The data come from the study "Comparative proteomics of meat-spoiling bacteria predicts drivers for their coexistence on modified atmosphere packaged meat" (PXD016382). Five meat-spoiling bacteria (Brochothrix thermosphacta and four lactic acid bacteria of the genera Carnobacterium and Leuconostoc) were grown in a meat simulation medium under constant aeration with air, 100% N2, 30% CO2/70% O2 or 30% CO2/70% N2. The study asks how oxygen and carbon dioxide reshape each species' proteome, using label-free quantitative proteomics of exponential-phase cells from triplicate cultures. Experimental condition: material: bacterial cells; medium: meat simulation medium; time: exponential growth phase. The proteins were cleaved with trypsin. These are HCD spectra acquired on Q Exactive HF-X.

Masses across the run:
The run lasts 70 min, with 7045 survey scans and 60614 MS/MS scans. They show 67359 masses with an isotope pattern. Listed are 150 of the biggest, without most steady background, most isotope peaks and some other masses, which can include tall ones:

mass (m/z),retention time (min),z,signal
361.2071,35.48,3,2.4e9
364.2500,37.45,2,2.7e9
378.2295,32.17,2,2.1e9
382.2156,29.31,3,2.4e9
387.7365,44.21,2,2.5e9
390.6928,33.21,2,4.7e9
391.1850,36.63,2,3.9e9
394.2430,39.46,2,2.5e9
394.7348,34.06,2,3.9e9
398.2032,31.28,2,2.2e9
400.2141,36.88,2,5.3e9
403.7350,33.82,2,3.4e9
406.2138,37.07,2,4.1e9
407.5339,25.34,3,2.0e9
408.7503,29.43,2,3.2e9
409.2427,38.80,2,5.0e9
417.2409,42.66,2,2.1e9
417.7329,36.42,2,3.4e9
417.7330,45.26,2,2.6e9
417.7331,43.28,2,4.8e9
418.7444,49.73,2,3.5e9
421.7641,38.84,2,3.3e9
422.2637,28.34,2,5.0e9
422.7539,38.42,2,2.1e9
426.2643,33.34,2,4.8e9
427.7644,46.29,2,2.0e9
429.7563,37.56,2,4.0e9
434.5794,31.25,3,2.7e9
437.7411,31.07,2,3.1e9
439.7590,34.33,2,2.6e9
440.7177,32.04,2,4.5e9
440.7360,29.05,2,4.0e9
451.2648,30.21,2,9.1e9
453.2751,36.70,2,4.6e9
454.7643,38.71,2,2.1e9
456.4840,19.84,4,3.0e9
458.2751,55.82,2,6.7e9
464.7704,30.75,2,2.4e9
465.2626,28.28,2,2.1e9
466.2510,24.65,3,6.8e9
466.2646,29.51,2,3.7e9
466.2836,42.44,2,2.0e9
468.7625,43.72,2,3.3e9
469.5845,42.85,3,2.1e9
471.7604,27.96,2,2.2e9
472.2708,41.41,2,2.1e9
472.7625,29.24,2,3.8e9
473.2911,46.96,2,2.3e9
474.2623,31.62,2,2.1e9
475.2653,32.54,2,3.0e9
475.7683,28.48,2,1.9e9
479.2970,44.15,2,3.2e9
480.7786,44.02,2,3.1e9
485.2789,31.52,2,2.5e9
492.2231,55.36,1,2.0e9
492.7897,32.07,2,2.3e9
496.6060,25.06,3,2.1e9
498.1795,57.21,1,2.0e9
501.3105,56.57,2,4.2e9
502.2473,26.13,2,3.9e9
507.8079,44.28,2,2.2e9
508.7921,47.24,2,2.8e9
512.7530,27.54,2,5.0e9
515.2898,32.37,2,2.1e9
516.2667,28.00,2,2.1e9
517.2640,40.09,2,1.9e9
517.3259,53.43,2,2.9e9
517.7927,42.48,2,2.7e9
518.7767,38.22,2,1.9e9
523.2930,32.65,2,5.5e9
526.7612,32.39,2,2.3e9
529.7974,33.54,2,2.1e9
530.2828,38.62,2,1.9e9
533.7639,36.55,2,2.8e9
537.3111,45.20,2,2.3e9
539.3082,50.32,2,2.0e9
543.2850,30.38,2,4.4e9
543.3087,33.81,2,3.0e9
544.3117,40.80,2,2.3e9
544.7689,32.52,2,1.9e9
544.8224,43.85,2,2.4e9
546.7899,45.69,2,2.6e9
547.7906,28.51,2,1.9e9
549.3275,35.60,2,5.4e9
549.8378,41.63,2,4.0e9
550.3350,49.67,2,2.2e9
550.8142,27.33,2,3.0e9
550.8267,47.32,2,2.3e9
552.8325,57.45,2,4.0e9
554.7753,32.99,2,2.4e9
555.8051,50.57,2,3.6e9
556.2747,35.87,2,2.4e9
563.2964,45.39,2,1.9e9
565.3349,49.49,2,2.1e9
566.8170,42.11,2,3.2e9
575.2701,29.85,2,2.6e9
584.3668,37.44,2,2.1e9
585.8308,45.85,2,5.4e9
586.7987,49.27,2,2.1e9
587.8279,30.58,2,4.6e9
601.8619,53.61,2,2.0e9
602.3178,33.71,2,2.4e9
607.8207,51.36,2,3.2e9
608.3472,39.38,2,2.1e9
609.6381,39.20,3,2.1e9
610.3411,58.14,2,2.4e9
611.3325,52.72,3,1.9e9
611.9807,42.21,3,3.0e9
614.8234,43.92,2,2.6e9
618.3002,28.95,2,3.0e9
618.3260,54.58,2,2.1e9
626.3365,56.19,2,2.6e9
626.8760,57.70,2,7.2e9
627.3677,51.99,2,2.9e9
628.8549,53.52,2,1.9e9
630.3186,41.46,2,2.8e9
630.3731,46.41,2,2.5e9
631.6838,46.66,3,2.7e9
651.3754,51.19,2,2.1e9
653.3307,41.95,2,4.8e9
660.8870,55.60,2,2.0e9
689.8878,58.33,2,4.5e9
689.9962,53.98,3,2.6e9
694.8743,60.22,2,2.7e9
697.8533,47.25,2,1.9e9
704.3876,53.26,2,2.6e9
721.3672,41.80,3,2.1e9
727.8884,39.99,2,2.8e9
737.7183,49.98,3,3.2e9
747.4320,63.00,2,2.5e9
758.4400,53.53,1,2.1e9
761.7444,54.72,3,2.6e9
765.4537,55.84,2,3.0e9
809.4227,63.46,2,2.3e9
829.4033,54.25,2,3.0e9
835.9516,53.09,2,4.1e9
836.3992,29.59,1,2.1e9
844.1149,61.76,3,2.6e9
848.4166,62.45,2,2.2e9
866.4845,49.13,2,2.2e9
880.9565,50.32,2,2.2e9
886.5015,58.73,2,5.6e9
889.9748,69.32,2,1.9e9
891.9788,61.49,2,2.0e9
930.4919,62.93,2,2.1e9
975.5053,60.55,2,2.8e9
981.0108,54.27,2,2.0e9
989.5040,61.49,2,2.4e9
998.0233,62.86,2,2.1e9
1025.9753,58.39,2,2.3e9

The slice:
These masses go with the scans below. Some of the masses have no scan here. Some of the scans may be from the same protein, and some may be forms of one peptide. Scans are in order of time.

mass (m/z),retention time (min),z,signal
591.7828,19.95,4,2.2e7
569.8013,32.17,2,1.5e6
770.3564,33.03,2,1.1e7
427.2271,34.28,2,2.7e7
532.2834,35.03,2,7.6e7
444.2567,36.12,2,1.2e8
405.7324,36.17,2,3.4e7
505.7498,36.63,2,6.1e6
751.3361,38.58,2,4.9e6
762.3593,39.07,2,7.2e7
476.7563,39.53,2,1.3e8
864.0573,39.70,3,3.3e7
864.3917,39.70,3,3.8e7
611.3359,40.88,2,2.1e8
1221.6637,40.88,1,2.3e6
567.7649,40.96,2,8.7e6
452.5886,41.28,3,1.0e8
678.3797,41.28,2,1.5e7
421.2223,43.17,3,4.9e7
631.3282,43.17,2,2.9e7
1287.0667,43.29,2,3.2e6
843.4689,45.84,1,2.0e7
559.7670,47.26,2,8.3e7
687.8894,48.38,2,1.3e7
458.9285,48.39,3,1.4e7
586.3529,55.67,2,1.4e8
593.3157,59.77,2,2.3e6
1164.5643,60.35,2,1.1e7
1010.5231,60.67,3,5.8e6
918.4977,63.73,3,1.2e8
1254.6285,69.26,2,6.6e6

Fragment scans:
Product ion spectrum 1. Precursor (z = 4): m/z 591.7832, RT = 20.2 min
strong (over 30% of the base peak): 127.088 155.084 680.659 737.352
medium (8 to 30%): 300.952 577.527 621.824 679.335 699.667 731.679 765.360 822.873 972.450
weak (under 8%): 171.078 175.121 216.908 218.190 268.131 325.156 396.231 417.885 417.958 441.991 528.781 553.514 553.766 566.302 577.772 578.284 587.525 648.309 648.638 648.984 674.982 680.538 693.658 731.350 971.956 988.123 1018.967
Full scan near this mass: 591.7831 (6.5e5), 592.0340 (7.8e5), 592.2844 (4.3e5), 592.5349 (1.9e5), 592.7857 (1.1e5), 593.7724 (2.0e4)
Candidates: unknown

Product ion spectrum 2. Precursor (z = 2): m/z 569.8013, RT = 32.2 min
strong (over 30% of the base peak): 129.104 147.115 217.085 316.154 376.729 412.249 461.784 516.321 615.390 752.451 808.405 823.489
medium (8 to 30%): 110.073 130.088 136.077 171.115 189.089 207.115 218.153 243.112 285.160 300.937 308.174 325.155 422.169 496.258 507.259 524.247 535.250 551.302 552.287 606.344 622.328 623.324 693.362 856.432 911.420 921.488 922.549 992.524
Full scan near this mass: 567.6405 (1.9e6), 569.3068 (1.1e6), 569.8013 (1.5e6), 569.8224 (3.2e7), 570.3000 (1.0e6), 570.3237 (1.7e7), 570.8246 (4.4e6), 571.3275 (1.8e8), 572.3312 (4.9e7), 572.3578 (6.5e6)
Candidates:
  KVDVSDFSNK (60%)
Peak identities:
- y1, 147.115
- y8, 911.420
- y1-18, 129.104
- y1-17, 130.088

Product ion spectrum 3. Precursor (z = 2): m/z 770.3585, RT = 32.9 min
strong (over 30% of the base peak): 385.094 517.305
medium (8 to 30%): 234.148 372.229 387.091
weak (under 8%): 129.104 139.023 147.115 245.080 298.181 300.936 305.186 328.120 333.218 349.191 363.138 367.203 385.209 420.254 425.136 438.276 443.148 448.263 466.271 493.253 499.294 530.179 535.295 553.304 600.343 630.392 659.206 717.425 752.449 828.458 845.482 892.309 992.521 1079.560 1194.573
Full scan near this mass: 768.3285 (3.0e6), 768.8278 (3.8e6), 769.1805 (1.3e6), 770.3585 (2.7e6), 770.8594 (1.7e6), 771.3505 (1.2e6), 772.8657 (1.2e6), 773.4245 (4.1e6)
Candidates:
  EDTDSM[Oxidation]QSIPSVSK (99%)
Peak identities:
- y1, 147.115
- y2, 234.148
- y3, 333.218
- y4, 420.254
- y5, 517.305
- y6, 630.392
- y7, 717.425
- y8, 845.482
- y9, 992.521
- y10, 1079.560
- y11, 1194.573
- b2, 245.080
- y1-18, 129.104
- y5-18, 499.294
- y8-17, 828.458
- b3-18, 328.120
- b4-18, 443.148
- b5-18, 530.179
- b8-18, 892.309
- internal SIP, 298.181
- internal SM[Oxidation]Q, 363.138

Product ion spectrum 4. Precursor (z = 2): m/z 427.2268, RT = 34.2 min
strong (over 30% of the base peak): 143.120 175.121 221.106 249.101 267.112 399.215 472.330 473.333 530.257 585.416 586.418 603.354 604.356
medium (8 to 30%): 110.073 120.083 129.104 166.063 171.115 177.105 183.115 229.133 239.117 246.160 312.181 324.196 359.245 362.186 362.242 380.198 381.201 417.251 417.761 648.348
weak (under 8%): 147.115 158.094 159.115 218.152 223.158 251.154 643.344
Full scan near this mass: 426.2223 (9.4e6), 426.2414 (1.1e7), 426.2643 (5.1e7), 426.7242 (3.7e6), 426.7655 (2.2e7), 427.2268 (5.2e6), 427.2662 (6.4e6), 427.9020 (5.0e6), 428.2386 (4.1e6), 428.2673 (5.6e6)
Candidates:
  [Gln->pyro-Glu]-QVIMSHR (99%)
Peak identities:
- y1, 175.121
- y2, 312.181
- y3, 399.215
- y4, 530.257
- y5, 643.344
- b3, 324.196
- y1-17, 158.094
- y3-18, 381.201
- a2, 183.115
- Imm-H, 110.073
Likely co-fragmented peptide: EHILLAR (2+, m/z 426.26): y2 246.160, b2 267.112, y3 359.245, b3 380.198, y4 472.330, y5 585.416

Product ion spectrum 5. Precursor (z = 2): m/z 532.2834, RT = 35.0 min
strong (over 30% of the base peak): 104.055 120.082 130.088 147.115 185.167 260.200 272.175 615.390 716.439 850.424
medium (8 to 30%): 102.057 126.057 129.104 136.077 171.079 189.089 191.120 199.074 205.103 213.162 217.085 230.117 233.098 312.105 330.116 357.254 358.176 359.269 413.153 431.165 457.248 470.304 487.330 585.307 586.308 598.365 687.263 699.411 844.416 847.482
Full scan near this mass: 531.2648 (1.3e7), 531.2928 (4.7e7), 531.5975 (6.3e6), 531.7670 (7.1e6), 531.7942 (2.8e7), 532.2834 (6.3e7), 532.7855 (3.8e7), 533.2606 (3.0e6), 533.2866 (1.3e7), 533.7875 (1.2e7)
Candidates:
  ESMTQQVIK (99%)
Peak identities:
- y1, 147.115
- y2, 260.200
- y3, 359.269
- y4, 487.330
- y5, 615.390
- y6, 716.439
- y7, 847.482
- b2, 217.085
- y1-18, 129.104
- y1-17, 130.088
- y4-17, 470.304
- y5-17, 598.365
- y6-17, 699.411
- b2-18, 199.074
- b3-18, 330.116
- b4-18, 431.165
- a1, 102.057
- a2, 189.089
- internal VI-28, 185.167
- internal MT-28, 205.103
- internal VI, 213.162
- internal TQ, 230.117
- internal MT, 233.098
- internal TQQ, 358.176
- internal TQQV, 457.248
- Imm-M, 104.055

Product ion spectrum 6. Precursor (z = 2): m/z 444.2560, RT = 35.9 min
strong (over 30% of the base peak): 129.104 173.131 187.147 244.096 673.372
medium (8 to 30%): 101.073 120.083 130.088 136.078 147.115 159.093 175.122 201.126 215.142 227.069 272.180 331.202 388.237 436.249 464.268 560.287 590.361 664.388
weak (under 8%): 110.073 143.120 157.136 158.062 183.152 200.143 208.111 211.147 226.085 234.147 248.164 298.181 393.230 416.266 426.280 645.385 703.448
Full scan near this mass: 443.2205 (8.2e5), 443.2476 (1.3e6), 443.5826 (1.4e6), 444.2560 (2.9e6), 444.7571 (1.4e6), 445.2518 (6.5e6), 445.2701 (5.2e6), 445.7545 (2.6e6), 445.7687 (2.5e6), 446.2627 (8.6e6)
Candidates:
  TILGDNVR (65%)
Peak identities:
- y1, 175.122
- y3, 388.237
- y5, 560.287
- y6, 673.372
- b2, 215.142
- a2, 187.147

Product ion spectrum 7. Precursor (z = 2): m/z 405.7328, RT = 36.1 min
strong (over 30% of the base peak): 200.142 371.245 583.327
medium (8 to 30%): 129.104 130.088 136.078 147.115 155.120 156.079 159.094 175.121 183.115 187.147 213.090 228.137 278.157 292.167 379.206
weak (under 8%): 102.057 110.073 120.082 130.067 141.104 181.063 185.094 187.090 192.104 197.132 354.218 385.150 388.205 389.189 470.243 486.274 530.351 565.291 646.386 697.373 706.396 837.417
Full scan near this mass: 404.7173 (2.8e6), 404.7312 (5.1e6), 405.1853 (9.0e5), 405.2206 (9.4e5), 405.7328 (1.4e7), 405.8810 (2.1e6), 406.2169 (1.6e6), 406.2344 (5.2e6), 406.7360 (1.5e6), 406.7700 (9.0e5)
Candidates:
  NLPDPVR (95%)
Peak identities:
- y1, 175.121
- y3, 371.245
- y4, 486.274
- y5, 583.327
- y5^2+, 292.167
- b2, 228.137
- y3-17, 354.218
- a2, 200.142
- internal PD-28, 185.094
- internal PV, 197.132
- internal PD, 213.090

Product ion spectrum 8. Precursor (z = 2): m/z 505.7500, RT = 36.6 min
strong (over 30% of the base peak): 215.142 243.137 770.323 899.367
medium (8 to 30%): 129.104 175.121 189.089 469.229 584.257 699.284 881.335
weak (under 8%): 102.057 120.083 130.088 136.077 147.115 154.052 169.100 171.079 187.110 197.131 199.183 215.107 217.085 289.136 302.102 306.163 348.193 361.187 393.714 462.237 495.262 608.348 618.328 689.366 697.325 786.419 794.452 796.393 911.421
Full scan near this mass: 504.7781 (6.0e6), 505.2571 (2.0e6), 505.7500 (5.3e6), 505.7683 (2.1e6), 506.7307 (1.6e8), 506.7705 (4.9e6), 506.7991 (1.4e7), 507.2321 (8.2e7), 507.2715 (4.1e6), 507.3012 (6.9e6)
Candidates:
  VDVSDFSNK (90%)
Peak identities:
- y1, 147.115
- y3, 348.193
- y4, 495.262
- y6, 697.325
- y7, 796.393
- y8, 911.421
- b2, 215.107
- y1-18, 129.104
- y1-17, 130.088
- a2, 187.110
- Imm-F, 120.083
Likely co-fragmented peptide: IEADDYMR (2+, m/z 506.73): y1 175.121, b2 243.137, y2 306.163, y3 469.229, y4 584.257, y5 699.284, y6 770.323, y7 899.367

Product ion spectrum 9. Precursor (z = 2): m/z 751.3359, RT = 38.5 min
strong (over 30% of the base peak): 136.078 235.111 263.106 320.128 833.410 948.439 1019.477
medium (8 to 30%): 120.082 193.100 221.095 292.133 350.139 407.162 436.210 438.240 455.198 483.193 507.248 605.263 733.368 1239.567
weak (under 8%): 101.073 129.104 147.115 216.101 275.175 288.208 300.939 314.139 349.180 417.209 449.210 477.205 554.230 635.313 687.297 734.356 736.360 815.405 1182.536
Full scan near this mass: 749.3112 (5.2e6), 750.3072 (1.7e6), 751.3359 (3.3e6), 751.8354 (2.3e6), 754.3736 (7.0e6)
Candidates:
  DFGYADPTQASSDK (99%)
Peak identities:
- y1, 147.115
- y3, 349.180
- y4, 436.210
- y5, 507.248
- y6, 635.313
- y7, 736.360
- y8, 833.410
- y8^2+, 417.209
- y9, 948.439
- y10, 1019.477
- y11, 1182.536
- y12, 1239.567
- b2, 263.106
- b3, 320.128
- b4, 483.193
- b5, 554.230
- y1-18, 129.104
- y8-18, 815.405
- a2, 235.111
- a3, 292.133
- a4, 455.198
- internal GY-28, 193.100
- internal GY, 221.095
- internal DPT, 314.139
- internal YAD, 350.139
- internal GYAD, 407.162
- Imm-Q, 101.073
- Imm-F, 120.082
- Imm-Y, 136.078

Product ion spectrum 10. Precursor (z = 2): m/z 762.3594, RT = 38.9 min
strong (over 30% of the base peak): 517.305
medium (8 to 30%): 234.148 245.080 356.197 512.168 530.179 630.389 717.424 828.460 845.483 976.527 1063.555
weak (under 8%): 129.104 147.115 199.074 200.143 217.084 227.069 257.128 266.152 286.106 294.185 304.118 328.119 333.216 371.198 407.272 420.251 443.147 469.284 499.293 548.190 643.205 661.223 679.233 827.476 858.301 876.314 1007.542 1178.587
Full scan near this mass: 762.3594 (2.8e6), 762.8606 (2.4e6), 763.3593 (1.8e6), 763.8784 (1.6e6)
Compared with scan 3, this peptide measures about 16.00 Da lighter. Shared peaks include that scan's y1, y2, y3, y4, y5, y6, y7 and y8. Moved by the same mass: scan 3's y9 to 976.527, y10 to 1063.555, y11 to 1178.587.
Candidates:
  EDTDSMQSIPSVSK (99%)
Peak identities:
- y1, 147.115
- y2, 234.148
- y3, 333.216
- y4, 420.251
- y5, 517.305
- y6, 630.389
- y7, 717.424
- y8, 845.483
- y9, 976.527
- y10, 1063.555
- y11, 1178.587
- b2, 245.080
- b5, 548.190
- b6, 679.233
- y1-18, 129.104
- y5-18, 499.293
- y8-18, 827.476
- y8-17, 828.460
- b2-18, 227.069
- b3-18, 328.119
- b4-18, 443.147
- b5-18, 530.179
- b6-18, 661.223
- b8-18, 876.314
- a2, 217.084
- internal TDS-18, 286.106
- internal TDS, 304.118
- internal PSVS, 371.198

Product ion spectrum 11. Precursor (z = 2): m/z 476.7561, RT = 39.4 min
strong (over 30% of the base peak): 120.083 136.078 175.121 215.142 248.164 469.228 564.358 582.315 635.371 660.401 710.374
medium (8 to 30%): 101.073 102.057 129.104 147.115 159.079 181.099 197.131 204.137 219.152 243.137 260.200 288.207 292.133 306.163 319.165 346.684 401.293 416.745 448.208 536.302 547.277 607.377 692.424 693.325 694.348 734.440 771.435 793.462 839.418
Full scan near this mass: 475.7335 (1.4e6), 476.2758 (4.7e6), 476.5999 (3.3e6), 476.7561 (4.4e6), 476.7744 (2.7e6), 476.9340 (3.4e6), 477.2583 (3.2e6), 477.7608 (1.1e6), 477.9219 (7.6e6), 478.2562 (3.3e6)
Candidates:
  LEQIYMR (99%)
Peak identities:
- y1, 175.121
- y2, 306.163
- y3, 469.228
- y4, 582.315
- y5, 710.374
- y6, 839.418
- b2, 243.137
- a2, 215.142
- Imm-Q, 101.073
- Imm-E, 102.057
- Imm-Y, 136.078

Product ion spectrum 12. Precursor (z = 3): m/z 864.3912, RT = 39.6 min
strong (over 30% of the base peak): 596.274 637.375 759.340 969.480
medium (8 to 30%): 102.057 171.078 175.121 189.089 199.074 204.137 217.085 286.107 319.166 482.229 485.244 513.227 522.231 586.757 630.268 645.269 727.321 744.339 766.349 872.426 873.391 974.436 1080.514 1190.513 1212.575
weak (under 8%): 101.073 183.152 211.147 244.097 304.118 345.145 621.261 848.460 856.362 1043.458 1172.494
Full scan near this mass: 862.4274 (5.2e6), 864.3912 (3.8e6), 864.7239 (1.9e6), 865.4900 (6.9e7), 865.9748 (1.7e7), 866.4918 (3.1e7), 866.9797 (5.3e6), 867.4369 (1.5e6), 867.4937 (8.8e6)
Candidates:
  QSHEYVETSESTDQPLYNYDGK as its M+1 isotope (99%)
Peak identities:
- y2, 204.137
- y3, 319.166
- y4, 482.229
- y5, 596.274
- y6, 759.340
- y7, 872.426
- y8, 969.480
- y8^2+, 485.244
- y10, 1212.575
- b5, 645.269
- b6, 744.339
- b7, 873.391
- b8, 974.436
- b10, 1190.513
- y9-17, 1080.514
- b2-17, 199.074
- b6-17, 727.321
- b7-17, 856.362
- b9-18, 1043.458
- b9-18^2+, 522.231
- b10-18, 1172.494
- b10-18^2+, 586.757
- b11-18^2+, 630.268
- a1, 101.073
- internal TS-18, 171.078
- internal PL-28, 183.152
- internal TS, 189.089
- internal PL, 211.147
- internal SE, 217.085
- internal DQ, 244.097
- internal SES-18, 286.107
- internal SES, 304.118
- internal TDQ, 345.145
- internal PLYNYD, 766.349
- Imm-E, 102.057

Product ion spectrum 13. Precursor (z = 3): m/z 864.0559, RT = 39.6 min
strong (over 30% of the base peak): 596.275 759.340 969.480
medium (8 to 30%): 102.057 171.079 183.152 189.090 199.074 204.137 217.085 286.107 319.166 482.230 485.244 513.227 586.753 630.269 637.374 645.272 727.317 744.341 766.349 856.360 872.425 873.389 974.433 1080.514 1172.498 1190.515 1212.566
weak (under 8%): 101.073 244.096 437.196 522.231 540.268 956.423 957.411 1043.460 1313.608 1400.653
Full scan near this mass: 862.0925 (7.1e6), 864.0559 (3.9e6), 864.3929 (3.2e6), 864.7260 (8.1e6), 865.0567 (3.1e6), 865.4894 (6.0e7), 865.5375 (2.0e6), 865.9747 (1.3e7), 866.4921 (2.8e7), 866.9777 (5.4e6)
Candidates:
  QSHEYVETSESTDQPLYNYDGK (99%)
Peak identities:
- y2, 204.137
- y3, 319.166
- y4, 482.230
- y5, 596.275
- y6, 759.340
- y7, 872.425
- y8, 969.480
- y8^2+, 485.244
- y10, 1212.566
- y11, 1313.608
- y12, 1400.653
- b5, 645.272
- b6, 744.341
- b7, 873.389
- b7^2+, 437.196
- b8, 974.433
- b10, 1190.515
- y9-17, 1080.514
- y9-18^2+, 540.268
- b2-17, 199.074
- b6-17, 727.317
- b7-17, 856.360
- b8-18, 956.423
- b8-17, 957.411
- b9-18, 1043.460
- b9-18^2+, 522.231
- b10-18, 1172.498
- b10-18^2+, 586.753
- b11-18^2+, 630.269
- a1, 101.073
- internal TS-18, 171.079
- internal TS, 189.090
- internal SE, 217.085
- internal DQ, 244.096
- internal PLYNYD, 766.349
- Imm-E, 102.057

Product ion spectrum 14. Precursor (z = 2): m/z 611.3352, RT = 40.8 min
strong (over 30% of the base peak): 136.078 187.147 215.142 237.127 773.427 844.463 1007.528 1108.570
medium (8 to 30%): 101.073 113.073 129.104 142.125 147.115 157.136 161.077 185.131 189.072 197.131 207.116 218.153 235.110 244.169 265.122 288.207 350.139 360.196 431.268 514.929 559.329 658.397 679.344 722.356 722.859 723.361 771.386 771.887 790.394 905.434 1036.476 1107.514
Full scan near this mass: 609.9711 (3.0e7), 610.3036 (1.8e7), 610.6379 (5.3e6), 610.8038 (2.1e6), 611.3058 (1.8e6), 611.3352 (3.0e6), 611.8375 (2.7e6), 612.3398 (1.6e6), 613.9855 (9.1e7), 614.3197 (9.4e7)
Candidates:
  ITYADVQNVAK (99%)
Peak identities:
- y1, 147.115
- y2, 218.153
- y4, 431.268
- y5, 559.329
- y6, 658.397
- y7, 773.427
- y8, 844.463
- y9, 1007.528
- y10, 1108.570
- b2, 215.142
- y1-18, 129.104
- b2-18, 197.131
- b3-18, 360.196
- a2, 187.147
- internal YA-28, 207.116
- internal YA, 235.110
- internal TY-28, 237.127
- internal TY, 265.122
- internal YAD, 350.139
- Imm-Q, 101.073
- Imm-Y, 136.078

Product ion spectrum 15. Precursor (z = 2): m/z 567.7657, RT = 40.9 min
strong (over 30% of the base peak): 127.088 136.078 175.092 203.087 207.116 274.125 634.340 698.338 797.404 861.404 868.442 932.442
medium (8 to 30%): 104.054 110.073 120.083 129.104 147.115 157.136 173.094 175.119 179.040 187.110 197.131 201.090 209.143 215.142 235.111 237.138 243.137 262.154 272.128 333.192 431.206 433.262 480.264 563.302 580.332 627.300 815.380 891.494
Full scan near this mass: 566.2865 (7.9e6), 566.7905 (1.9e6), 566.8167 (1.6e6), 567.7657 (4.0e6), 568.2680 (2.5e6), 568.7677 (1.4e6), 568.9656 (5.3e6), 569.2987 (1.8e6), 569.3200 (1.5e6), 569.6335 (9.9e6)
Candidates:
  AMAYAM[Oxidation]FASR (99%)
Peak identities:
- y1, 175.119
- y2, 262.154
- y3, 333.192
- y4, 480.264
- y5, 627.300
- y6, 698.338
- y7, 861.404
- y7^2+, 431.206
- y8, 932.442
- b2, 203.087
- b3, 274.125
- y5-64, 563.302
- y6-64, 634.340
- y7-64, 797.404
- y8-64, 868.442
- a2, 175.092
- internal AY-28, 207.116
- internal AY, 235.111
- Imm-M, 104.054
- Imm-F, 120.083
- Imm-Y, 136.078

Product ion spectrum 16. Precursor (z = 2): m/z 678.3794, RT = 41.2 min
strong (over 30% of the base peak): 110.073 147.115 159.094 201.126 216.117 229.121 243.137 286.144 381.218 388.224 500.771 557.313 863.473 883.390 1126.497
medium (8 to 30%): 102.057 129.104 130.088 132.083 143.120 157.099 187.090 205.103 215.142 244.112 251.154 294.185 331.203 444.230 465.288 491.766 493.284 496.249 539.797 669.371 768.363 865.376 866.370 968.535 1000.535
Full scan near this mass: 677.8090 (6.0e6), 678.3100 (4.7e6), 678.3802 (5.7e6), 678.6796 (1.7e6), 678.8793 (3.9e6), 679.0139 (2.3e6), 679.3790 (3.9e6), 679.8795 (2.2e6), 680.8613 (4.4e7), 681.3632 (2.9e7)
Candidates:
  LELHGTAFVGPSK (99%)
Peak identities:
- y1, 147.115
- y3, 331.203
- y4, 388.224
- y9, 863.473
- y10, 1000.535
- y10^2+, 500.771
- y11^2+, 557.313
- b2, 243.137
- b4, 493.284
- b9, 968.535
- y1-18, 129.104
- y1-17, 130.088
- y10-18^2+, 491.766
- a2, 215.142
- a4, 465.288
- p-18^2+, 669.371
- Imm-E, 102.057
- Imm-H, 110.073

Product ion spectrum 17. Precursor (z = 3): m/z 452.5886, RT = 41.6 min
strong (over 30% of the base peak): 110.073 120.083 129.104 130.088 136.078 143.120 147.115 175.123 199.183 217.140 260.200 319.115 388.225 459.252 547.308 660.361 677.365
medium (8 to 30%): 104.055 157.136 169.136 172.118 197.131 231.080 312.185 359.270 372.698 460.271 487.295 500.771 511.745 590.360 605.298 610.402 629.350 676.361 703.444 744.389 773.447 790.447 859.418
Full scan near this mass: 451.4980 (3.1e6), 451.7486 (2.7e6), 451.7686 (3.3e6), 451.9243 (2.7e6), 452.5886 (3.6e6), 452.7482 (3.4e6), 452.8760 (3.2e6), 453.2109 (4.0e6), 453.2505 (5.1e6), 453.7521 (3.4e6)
The same neutral mass as scan 16, in a different charge state and at about the same time. Recurring here: that scan's y1, y4 and y10^2+.
Candidates:
  LELHGTAFVGPSK (90%)
Peak identities:
- y1, 147.115
- y4, 388.225
- y5, 487.295
- y10^2+, 500.771
- y1-17, 130.088
- Imm-H, 110.073
- Imm-F, 120.083

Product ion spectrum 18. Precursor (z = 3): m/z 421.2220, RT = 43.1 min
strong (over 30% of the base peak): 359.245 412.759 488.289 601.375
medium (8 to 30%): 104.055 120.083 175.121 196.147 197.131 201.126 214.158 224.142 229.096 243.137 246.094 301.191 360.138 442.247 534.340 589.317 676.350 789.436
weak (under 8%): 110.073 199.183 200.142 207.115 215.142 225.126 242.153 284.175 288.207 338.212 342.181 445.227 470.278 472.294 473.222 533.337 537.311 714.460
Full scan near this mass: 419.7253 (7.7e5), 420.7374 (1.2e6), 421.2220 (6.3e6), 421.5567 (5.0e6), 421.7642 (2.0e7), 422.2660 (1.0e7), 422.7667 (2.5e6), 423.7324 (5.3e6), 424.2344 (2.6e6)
Candidates:
  MNNIISFGTHK (99%)
Peak identities:
- y2, 284.175
- y4, 442.247
- y5, 589.317
- y6, 676.350
- y7, 789.436
- b2, 246.094
- b3, 360.138
- b4, 473.222
- a4, 445.227
- internal NNI, 342.181
- Imm-M, 104.055
- Imm-H, 110.073
- Imm-F, 120.083

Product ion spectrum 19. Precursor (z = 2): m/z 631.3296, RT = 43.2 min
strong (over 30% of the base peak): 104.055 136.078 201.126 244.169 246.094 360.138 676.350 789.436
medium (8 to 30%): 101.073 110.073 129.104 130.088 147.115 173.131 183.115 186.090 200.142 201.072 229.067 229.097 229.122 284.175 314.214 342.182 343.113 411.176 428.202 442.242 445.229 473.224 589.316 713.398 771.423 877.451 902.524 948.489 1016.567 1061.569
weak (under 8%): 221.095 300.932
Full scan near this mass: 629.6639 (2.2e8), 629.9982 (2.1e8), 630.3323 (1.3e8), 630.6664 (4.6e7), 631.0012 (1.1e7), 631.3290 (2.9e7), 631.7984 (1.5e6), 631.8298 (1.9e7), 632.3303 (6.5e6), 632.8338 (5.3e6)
Same neutral mass as scan 18, in a different charge state and at about the same time. Shared peaks include that scan's b2, b3, b4, y2, y4, y5, y6 and y7.
Candidates:
  MNNIISFGTHK (99%)
Peak identities:
- y1, 147.115
- y2, 284.175
- y4, 442.242
- y5, 589.316
- y6, 676.350
- y7, 789.436
- y8, 902.524
- y9, 1016.567
- b2, 246.094
- b3, 360.138
- b4, 473.224
- y1-18, 129.104
- y1-17, 130.088
- y7-18, 771.423
- b2-17, 229.067
- b3-17, 343.113
- a4, 445.229
- internal NN, 229.097
- internal NNI, 342.182
- Imm-M, 104.055
- Imm-H, 110.073
Likely co-fragmented peptide: SIIASADQSLTR (2+, m/z 631.35): b2 201.126, b3 314.214, y8 877.451, y9 948.489, y10 1061.569

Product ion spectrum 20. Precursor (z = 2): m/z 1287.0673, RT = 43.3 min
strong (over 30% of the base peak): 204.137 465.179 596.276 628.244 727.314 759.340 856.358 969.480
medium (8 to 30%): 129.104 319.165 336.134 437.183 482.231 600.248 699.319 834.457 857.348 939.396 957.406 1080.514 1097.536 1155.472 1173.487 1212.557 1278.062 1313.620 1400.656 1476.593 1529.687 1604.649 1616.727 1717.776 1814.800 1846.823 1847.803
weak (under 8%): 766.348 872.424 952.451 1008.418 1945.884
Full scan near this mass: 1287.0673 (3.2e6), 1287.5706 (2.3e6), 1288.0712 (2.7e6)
Against scan 13, the neutral mass is about 17.03 Da lighter. The peaks in common include that scan's y4, y5, y6, y7, y8, y10, y11 and y12. Shifted by that mass: that scan's b5 to 628.244, b6 to 727.314, b7 to 856.358, b8 to 957.406, b10 to 1173.487.
Candidates:
  [Gln->pyro-Glu]-QSHEYVETSESTDQPLYNYDGK (99%)
Peak identities:
- y2, 204.137
- y3, 319.165
- y4, 482.231
- y5, 596.276
- y6, 759.340
- y7, 872.424
- y8, 969.480
- y9, 1097.536
- y10, 1212.557
- y11, 1313.620
- y12, 1400.656
- y13, 1529.687
- y14, 1616.727
- y15, 1717.776
- y16, 1846.823
- y17, 1945.884
- b3, 336.134
- b4, 465.179
- b5, 628.244
- b6, 727.314
- b7, 856.358
- b8, 957.406
- b10, 1173.487
- b13, 1476.593
- b14, 1604.649
- b16, 1814.800
- y1-18, 129.104
- y8-17, 952.451
- y9-17, 1080.514
- b8-18, 939.396
- b10-18, 1155.472
- a4, 437.183
- a5, 600.248
- a6, 699.319
- p-18^2+, 1278.062
- internal PLYNYD, 766.348

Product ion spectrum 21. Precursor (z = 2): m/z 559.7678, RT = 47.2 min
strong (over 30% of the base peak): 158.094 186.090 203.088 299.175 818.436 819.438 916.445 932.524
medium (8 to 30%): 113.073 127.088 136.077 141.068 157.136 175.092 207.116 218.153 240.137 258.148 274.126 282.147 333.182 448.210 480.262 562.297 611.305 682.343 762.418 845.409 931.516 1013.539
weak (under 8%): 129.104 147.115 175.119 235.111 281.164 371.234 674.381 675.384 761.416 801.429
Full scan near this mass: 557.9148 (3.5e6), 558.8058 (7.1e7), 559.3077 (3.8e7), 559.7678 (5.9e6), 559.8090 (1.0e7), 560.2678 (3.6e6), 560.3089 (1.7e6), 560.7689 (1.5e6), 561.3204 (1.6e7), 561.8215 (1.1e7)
Against scan 15, this peptide measures about 16.00 Da lighter. Recurring here: scan 15's b2, b3, y1 and y4. Shifted by that mass: that scan's y5 to 611.305, y6 to 682.343, y7 to 845.409, y8 to 916.445.
Candidates:
  AMAYAMFASR (99%)
Peak identities:
- y1, 175.119
- y4, 480.262
- y5, 611.305
- y6, 682.343
- y7, 845.409
- y8, 916.445
- b2, 203.088
- b3, 274.126
- y1-17, 158.094
- a2, 175.092
- Imm-Y, 136.077
Likely co-fragmented peptide: NAIGSIIDDAK (2+, m/z 558.81): y1 147.115, b2 186.090, y2 218.153, b3 299.175, y3 333.182, y4 448.210, y6 674.381, y7 761.416, y8 818.436, y9 931.516

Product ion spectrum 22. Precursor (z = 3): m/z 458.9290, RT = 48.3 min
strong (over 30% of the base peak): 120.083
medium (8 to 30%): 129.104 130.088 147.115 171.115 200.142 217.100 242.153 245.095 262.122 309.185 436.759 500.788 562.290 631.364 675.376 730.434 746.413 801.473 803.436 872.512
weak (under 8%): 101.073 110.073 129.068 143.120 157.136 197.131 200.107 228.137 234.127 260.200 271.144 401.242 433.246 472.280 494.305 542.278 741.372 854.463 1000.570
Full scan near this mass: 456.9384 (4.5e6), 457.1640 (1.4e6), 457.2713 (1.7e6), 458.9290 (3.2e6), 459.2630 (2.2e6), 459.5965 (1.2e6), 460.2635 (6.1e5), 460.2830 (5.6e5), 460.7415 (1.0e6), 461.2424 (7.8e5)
Candidates:
  FNLGAAAVHYAIK (99%)
Peak identities:
- y1, 147.115
- y2, 260.200
- y4, 494.305
- y5, 631.364
- y6, 730.434
- y7, 801.473
- y7^2+, 401.242
- y8, 872.512
- y8^2+, 436.759
- y9^2+, 472.280
- y10, 1000.570
- y10^2+, 500.788
- b2, 262.122
- y1-18, 129.104
- y1-17, 130.088
- b2-17, 245.095
- a2, 234.127
- internal GA-28, 101.073
- internal GA, 129.068
- internal LG-28, 143.120
- internal LG, 171.115
- internal GAA, 200.107
- internal NL-28, 200.142
- internal NL, 228.137
- internal LGA, 242.153
- internal GAAA, 271.144
- Imm-H, 110.073
- Imm-F, 120.083

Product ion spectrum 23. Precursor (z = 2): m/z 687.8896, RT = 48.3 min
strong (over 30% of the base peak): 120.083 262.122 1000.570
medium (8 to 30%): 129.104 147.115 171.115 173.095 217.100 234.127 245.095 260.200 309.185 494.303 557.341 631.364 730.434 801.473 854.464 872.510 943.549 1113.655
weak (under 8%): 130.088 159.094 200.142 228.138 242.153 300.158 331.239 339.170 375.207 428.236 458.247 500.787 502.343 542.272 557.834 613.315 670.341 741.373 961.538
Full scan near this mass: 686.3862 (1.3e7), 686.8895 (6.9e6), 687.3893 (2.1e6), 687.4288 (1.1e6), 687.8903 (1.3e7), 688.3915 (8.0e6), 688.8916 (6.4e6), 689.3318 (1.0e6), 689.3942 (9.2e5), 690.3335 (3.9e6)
The same neutral mass as scan 22, in a different charge state and at about the same time. Shared peaks include scan 22's y2, y4, y5, y6, y7, y8, y10 and y10^2+.
Candidates:
  FNLGAAAVHYAIK (99%)
Peak identities:
- y1, 147.115
- y2, 260.200
- y3, 331.239
- y4, 494.303
- y5, 631.364
- y6, 730.434
- y7, 801.473
- y8, 872.510
- y9, 943.549
- y10, 1000.570
- y10^2+, 500.787
- y11, 1113.655
- b2, 262.122
- b3, 375.207
- y1-18, 129.104
- y1-17, 130.088
- b2-17, 245.095
- a2, 234.127
- internal LG, 171.115
- internal NL-28, 200.142
- internal NL, 228.138
- internal LGA, 242.153
- Imm-F, 120.083

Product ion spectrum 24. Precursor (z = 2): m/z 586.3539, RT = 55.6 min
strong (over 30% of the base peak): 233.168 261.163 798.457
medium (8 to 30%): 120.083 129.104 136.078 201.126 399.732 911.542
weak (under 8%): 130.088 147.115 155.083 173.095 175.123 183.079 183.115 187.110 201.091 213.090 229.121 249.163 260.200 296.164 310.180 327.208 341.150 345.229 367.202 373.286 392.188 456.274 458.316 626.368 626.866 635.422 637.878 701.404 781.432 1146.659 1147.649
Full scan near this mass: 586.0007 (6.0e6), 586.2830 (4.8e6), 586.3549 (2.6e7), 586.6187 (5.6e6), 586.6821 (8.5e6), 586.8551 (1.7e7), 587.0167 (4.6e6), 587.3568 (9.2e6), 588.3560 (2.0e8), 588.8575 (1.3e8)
Candidates:
  LFIPDQIGLR (98%)
Peak identities:
- y1, 175.123
- y3, 345.229
- y4, 458.316
- y6, 701.404
- y7, 798.457
- y7^2+, 399.732
- y8, 911.542
- y8^2+, 456.274
- b2, 261.163
- y7-17, 781.432
- a2, 233.168
- internal PD, 213.090
- internal PDQ, 341.150
- Imm-F, 120.083

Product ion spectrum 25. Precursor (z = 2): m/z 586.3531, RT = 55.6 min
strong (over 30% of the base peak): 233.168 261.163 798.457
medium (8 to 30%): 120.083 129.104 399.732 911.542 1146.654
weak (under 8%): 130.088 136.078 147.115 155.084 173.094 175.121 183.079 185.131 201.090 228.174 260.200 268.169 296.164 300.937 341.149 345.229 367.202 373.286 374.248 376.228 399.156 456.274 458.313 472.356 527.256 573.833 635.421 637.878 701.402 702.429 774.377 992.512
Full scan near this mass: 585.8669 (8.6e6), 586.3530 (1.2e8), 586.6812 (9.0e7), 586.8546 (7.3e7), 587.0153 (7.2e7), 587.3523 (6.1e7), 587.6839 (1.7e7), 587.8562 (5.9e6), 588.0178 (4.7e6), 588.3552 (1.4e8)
Same precursor as scan 24 and at about the same time. Shared peaks include scan 24's y1, y3, y4, y6, y7, y7^2+, y8 and y8^2+.
Candidates:
  LFIPDQIGLR (99%)
Peak identities:
- y1, 175.121
- y3, 345.229
- y4, 458.313
- y6, 701.402
- y7, 798.457
- y7^2+, 399.732
- y8, 911.542
- y8^2+, 456.274
- b2, 261.163
- b3, 374.248
- a2, 233.168
- internal PDQ, 341.149
- Imm-F, 120.083
Likely co-fragmented peptide: EALAVKPADDLYVLIK (3+, m/z 586.68): y1 147.115, b2 201.090, y2 260.200, y3 373.286, y4 472.356, y5 635.421, y10 1146.654

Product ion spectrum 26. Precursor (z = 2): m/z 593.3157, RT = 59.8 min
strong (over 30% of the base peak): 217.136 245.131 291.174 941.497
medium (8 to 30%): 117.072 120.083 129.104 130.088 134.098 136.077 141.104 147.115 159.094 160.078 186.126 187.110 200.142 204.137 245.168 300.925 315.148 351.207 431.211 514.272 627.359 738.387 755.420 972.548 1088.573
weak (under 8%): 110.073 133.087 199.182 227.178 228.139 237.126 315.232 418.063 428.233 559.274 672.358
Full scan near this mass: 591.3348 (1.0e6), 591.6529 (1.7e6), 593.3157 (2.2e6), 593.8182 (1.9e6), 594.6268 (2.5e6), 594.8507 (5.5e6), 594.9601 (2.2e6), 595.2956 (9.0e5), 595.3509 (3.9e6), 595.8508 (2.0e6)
Candidates:
  PFWQLYFGK (99%)
Peak identities:
- y1, 147.115
- y2, 204.137
- y3, 351.207
- y4, 514.272
- y5, 627.359
- y6, 755.420
- y7, 941.497
- y8, 1088.573
- b2, 245.131
- b3, 431.211
- b4, 559.274
- b5, 672.358
- y1-18, 129.104
- y1-17, 130.088
- y2-18, 186.126
- y2-17, 187.110
- y6-17, 738.387
- a2, 217.136
- internal WQ, 315.148
- internal WQL, 428.233
- Imm-F, 120.083
- Imm-Y, 136.077
- Imm-W, 159.094

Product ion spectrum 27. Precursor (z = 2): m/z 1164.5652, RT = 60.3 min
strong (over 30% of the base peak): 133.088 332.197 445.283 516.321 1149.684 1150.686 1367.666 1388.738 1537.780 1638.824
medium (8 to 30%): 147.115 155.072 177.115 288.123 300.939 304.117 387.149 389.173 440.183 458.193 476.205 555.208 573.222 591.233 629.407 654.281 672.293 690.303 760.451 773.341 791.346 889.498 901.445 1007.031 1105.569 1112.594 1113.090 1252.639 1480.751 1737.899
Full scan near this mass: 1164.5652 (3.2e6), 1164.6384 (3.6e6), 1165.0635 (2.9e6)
Candidates:
  SDTTADVTGLDFSEEMLAIGQK (98%)
Peak identities:
- y1, 147.115
- y3, 332.197
- y4, 445.283
- y5, 516.321
- y6, 629.407
- y7, 760.451
- y8, 889.498
- y10, 1105.569
- y11, 1252.639
- y12, 1367.666
- y13, 1480.751
- y14, 1537.780
- y15, 1638.824
- y16, 1737.899
- b3, 304.117
- b5, 476.205
- b6, 591.233
- b7, 690.303
- b8, 791.346
- b5-18, 458.193
- b6-18, 573.222
- b7-18, 672.293
- b8-18, 773.341
- internal TAD, 288.123
- internal DTTA, 389.173

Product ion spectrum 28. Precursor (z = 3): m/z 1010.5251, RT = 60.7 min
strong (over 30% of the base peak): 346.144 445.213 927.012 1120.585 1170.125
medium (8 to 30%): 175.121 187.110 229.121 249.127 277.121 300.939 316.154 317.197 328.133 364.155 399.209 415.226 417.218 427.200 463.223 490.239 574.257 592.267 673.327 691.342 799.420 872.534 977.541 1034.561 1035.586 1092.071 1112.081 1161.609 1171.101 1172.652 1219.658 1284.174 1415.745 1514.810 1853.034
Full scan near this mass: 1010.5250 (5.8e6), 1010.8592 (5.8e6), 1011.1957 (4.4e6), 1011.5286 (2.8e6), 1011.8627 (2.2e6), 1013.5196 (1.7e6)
Candidates:
  EFSVEVVGDNTPQLVNEHYLSEIIAAR (99%)
Peak identities:
- y1, 175.121
- y3, 317.197
- y8, 872.534
- y9, 1035.586
- y10, 1172.652
- y12, 1415.745
- y13, 1514.810
- y16, 1853.034
- y16^2+, 927.012
- y17^2+, 977.541
- y18^2+, 1034.561
- y19^2+, 1092.071
- y20^2+, 1120.585
- y21^2+, 1170.125
- y22^2+, 1219.658
- y23^2+, 1284.174
- b2, 277.121
- b3, 364.155
- b4, 463.223
- b5, 592.267
- b6, 691.342
- y20-17^2+, 1112.081
- y21-17^2+, 1161.609
- b3-18, 346.144
- b4-18, 445.213
- b5-18, 574.257
- b6-18, 673.327
- a2, 249.127
- internal SV, 187.110
- internal VE, 229.121
- internal SVE, 316.154
- internal SVEV, 415.226

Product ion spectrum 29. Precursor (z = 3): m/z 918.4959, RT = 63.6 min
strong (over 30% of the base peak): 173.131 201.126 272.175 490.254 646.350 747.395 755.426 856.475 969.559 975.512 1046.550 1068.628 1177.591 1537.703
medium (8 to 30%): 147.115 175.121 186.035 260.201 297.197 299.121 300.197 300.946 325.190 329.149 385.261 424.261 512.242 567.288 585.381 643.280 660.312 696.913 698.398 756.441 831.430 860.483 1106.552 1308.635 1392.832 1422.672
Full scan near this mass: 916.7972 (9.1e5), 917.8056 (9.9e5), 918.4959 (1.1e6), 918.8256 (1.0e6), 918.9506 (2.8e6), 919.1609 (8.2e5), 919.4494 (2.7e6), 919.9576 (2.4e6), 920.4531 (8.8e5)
Candidates:
  AFDPLSTVN[Deamidated]GLNMPGGIVLTGGNAALPR (55%)
  AFDPLSTVNGLNMPGGIVLTGGNAALPR as its M+1 isotope (15%)
  AFDPLSTVNGLN[Deamidated]MPGGIVLTGGNAALPR (15%)
Peak identities under the best match:
- y1, 175.121
- y2, 272.175
- y3, 385.261
- y7, 698.398
- y8, 755.426
- y9, 856.475
- y10, 969.559
- y11, 1068.628
- y15^2+, 696.913
- b8, 831.430
- internal PGGI, 325.190
- internal PGGIV, 424.261

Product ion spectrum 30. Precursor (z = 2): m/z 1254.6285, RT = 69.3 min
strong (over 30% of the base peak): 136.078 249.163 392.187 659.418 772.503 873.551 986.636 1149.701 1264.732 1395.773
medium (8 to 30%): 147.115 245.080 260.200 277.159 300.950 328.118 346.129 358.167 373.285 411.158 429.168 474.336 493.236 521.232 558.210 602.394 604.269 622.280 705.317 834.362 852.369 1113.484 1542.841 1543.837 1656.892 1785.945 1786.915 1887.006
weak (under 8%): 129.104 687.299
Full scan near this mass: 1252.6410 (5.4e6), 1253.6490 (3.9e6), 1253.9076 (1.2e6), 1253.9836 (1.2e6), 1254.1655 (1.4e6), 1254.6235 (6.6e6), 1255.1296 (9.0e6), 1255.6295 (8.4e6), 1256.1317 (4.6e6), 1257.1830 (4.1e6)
Candidates:
  YLDETTENFMDYLTLGQTLLK (99%)
Peak identities:
- y1, 147.115
- y2, 260.200
- y3, 373.285
- y4, 474.336
- y5, 602.394
- y6, 659.418
- y7, 772.503
- y8, 873.551
- y9, 986.636
- y10, 1149.701
- y11, 1264.732
- y12, 1395.773
- y13, 1542.841
- y14, 1656.892
- y15, 1785.945
- b2, 277.159
- b3, 392.187
- b4, 521.232
- b5, 622.280
- b7, 852.369
- b9, 1113.484
- y1-18, 129.104
- b5-18, 604.269
- b6-18, 705.317
- b7-18, 834.362
- a2, 249.163
- a4, 493.236
- internal DE, 245.080
- internal DET-18, 328.118
- internal DET, 346.129
- internal LDE, 358.167
- Imm-Y, 136.078
- y13 iso1, 1543.837

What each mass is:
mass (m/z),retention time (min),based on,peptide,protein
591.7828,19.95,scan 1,unassigned,-
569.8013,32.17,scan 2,KVDVSDFSNK (uncertain),"ubiE, if the peptide is right"
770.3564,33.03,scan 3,EDTDSM[Oxidation]QSIPSVSK,ftsA
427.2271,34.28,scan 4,[Gln->pyro-Glu]-QVIMSHR,ftsA
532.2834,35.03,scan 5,ESMTQQVIK,ftsA
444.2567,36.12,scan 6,TILGDNVR (uncertain),"ftsA, if the peptide is right"
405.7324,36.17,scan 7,NLPDPVR,ubiE
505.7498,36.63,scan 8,VDVSDFSNK,ubiE
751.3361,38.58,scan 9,DFGYADPTQASSDK,ftsA
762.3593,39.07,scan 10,EDTDSMQSIPSVSK,ftsA
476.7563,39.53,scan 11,LEQIYMR,ftsA
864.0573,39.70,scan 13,QSHEYVETSESTDQPLYNYDGK,ftsA
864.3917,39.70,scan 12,QSHEYVETSESTDQPLYNYDGK as its M+1 isotope,ftsA
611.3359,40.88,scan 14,ITYADVQNVAK,ftsA
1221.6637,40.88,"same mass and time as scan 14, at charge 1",ITYADVQNVAK,ftsA
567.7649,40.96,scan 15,AMAYAM[Oxidation]FASR,ftsA
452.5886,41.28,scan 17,LELHGTAFVGPSK,ftsA
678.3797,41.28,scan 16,LELHGTAFVGPSK,ftsA
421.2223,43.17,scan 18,MNNIISFGTHK,ubiE
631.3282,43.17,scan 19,MNNIISFGTHK,ubiE
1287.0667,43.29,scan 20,[Gln->pyro-Glu]-QSHEYVETSESTDQPLYNYDGK,ftsA
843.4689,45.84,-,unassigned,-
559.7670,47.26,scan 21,AMAYAMFASR,ftsA
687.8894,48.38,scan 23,FNLGAAAVHYAIK,ubiE
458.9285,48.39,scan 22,FNLGAAAVHYAIK,ubiE
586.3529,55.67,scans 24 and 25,LFIPDQIGLR,ftsA
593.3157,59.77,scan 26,PFWQLYFGK,ubiE
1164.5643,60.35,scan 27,SDTTADVTGLDFSEEMLAIGQK,ubiE
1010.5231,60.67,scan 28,EFSVEVVGDNTPQLVNEHYLSEIIAAR,ftsA
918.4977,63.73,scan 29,AFDPLSTVN[Deamidated]GLNMPGGIVLTGGNAALPR (modification uncertain),ftsA
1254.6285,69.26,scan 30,YLDETTENFMDYLTLGQTLLK,ubiE

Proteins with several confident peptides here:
- Scans 3, 4, 5, 9, 10, 11, 12, 13, 14, 15, 16, 17, 20, 21, 24, 25, 28 and 29: 12 peptides of Cell division protein FtsA (ftsA, A0A9Q3SZT0). These scans cover residues 102-112, 152-164, 258-333, 348-357 and 364-425 of its 449 residues. Scan 6 may belong here too.
- Scans 7, 8, 18, 19, 22, 23, 26, 27 and 30: 7 peptides of Demethylmenaquinone methyltransferase (ubiE, A0A9Q3SYM8). These scans cover residues 24-34, 70-91, 93-101, 130-136, 166-174, 193-213 and 224-236 of its 236 residues. Scan 2 may belong here too.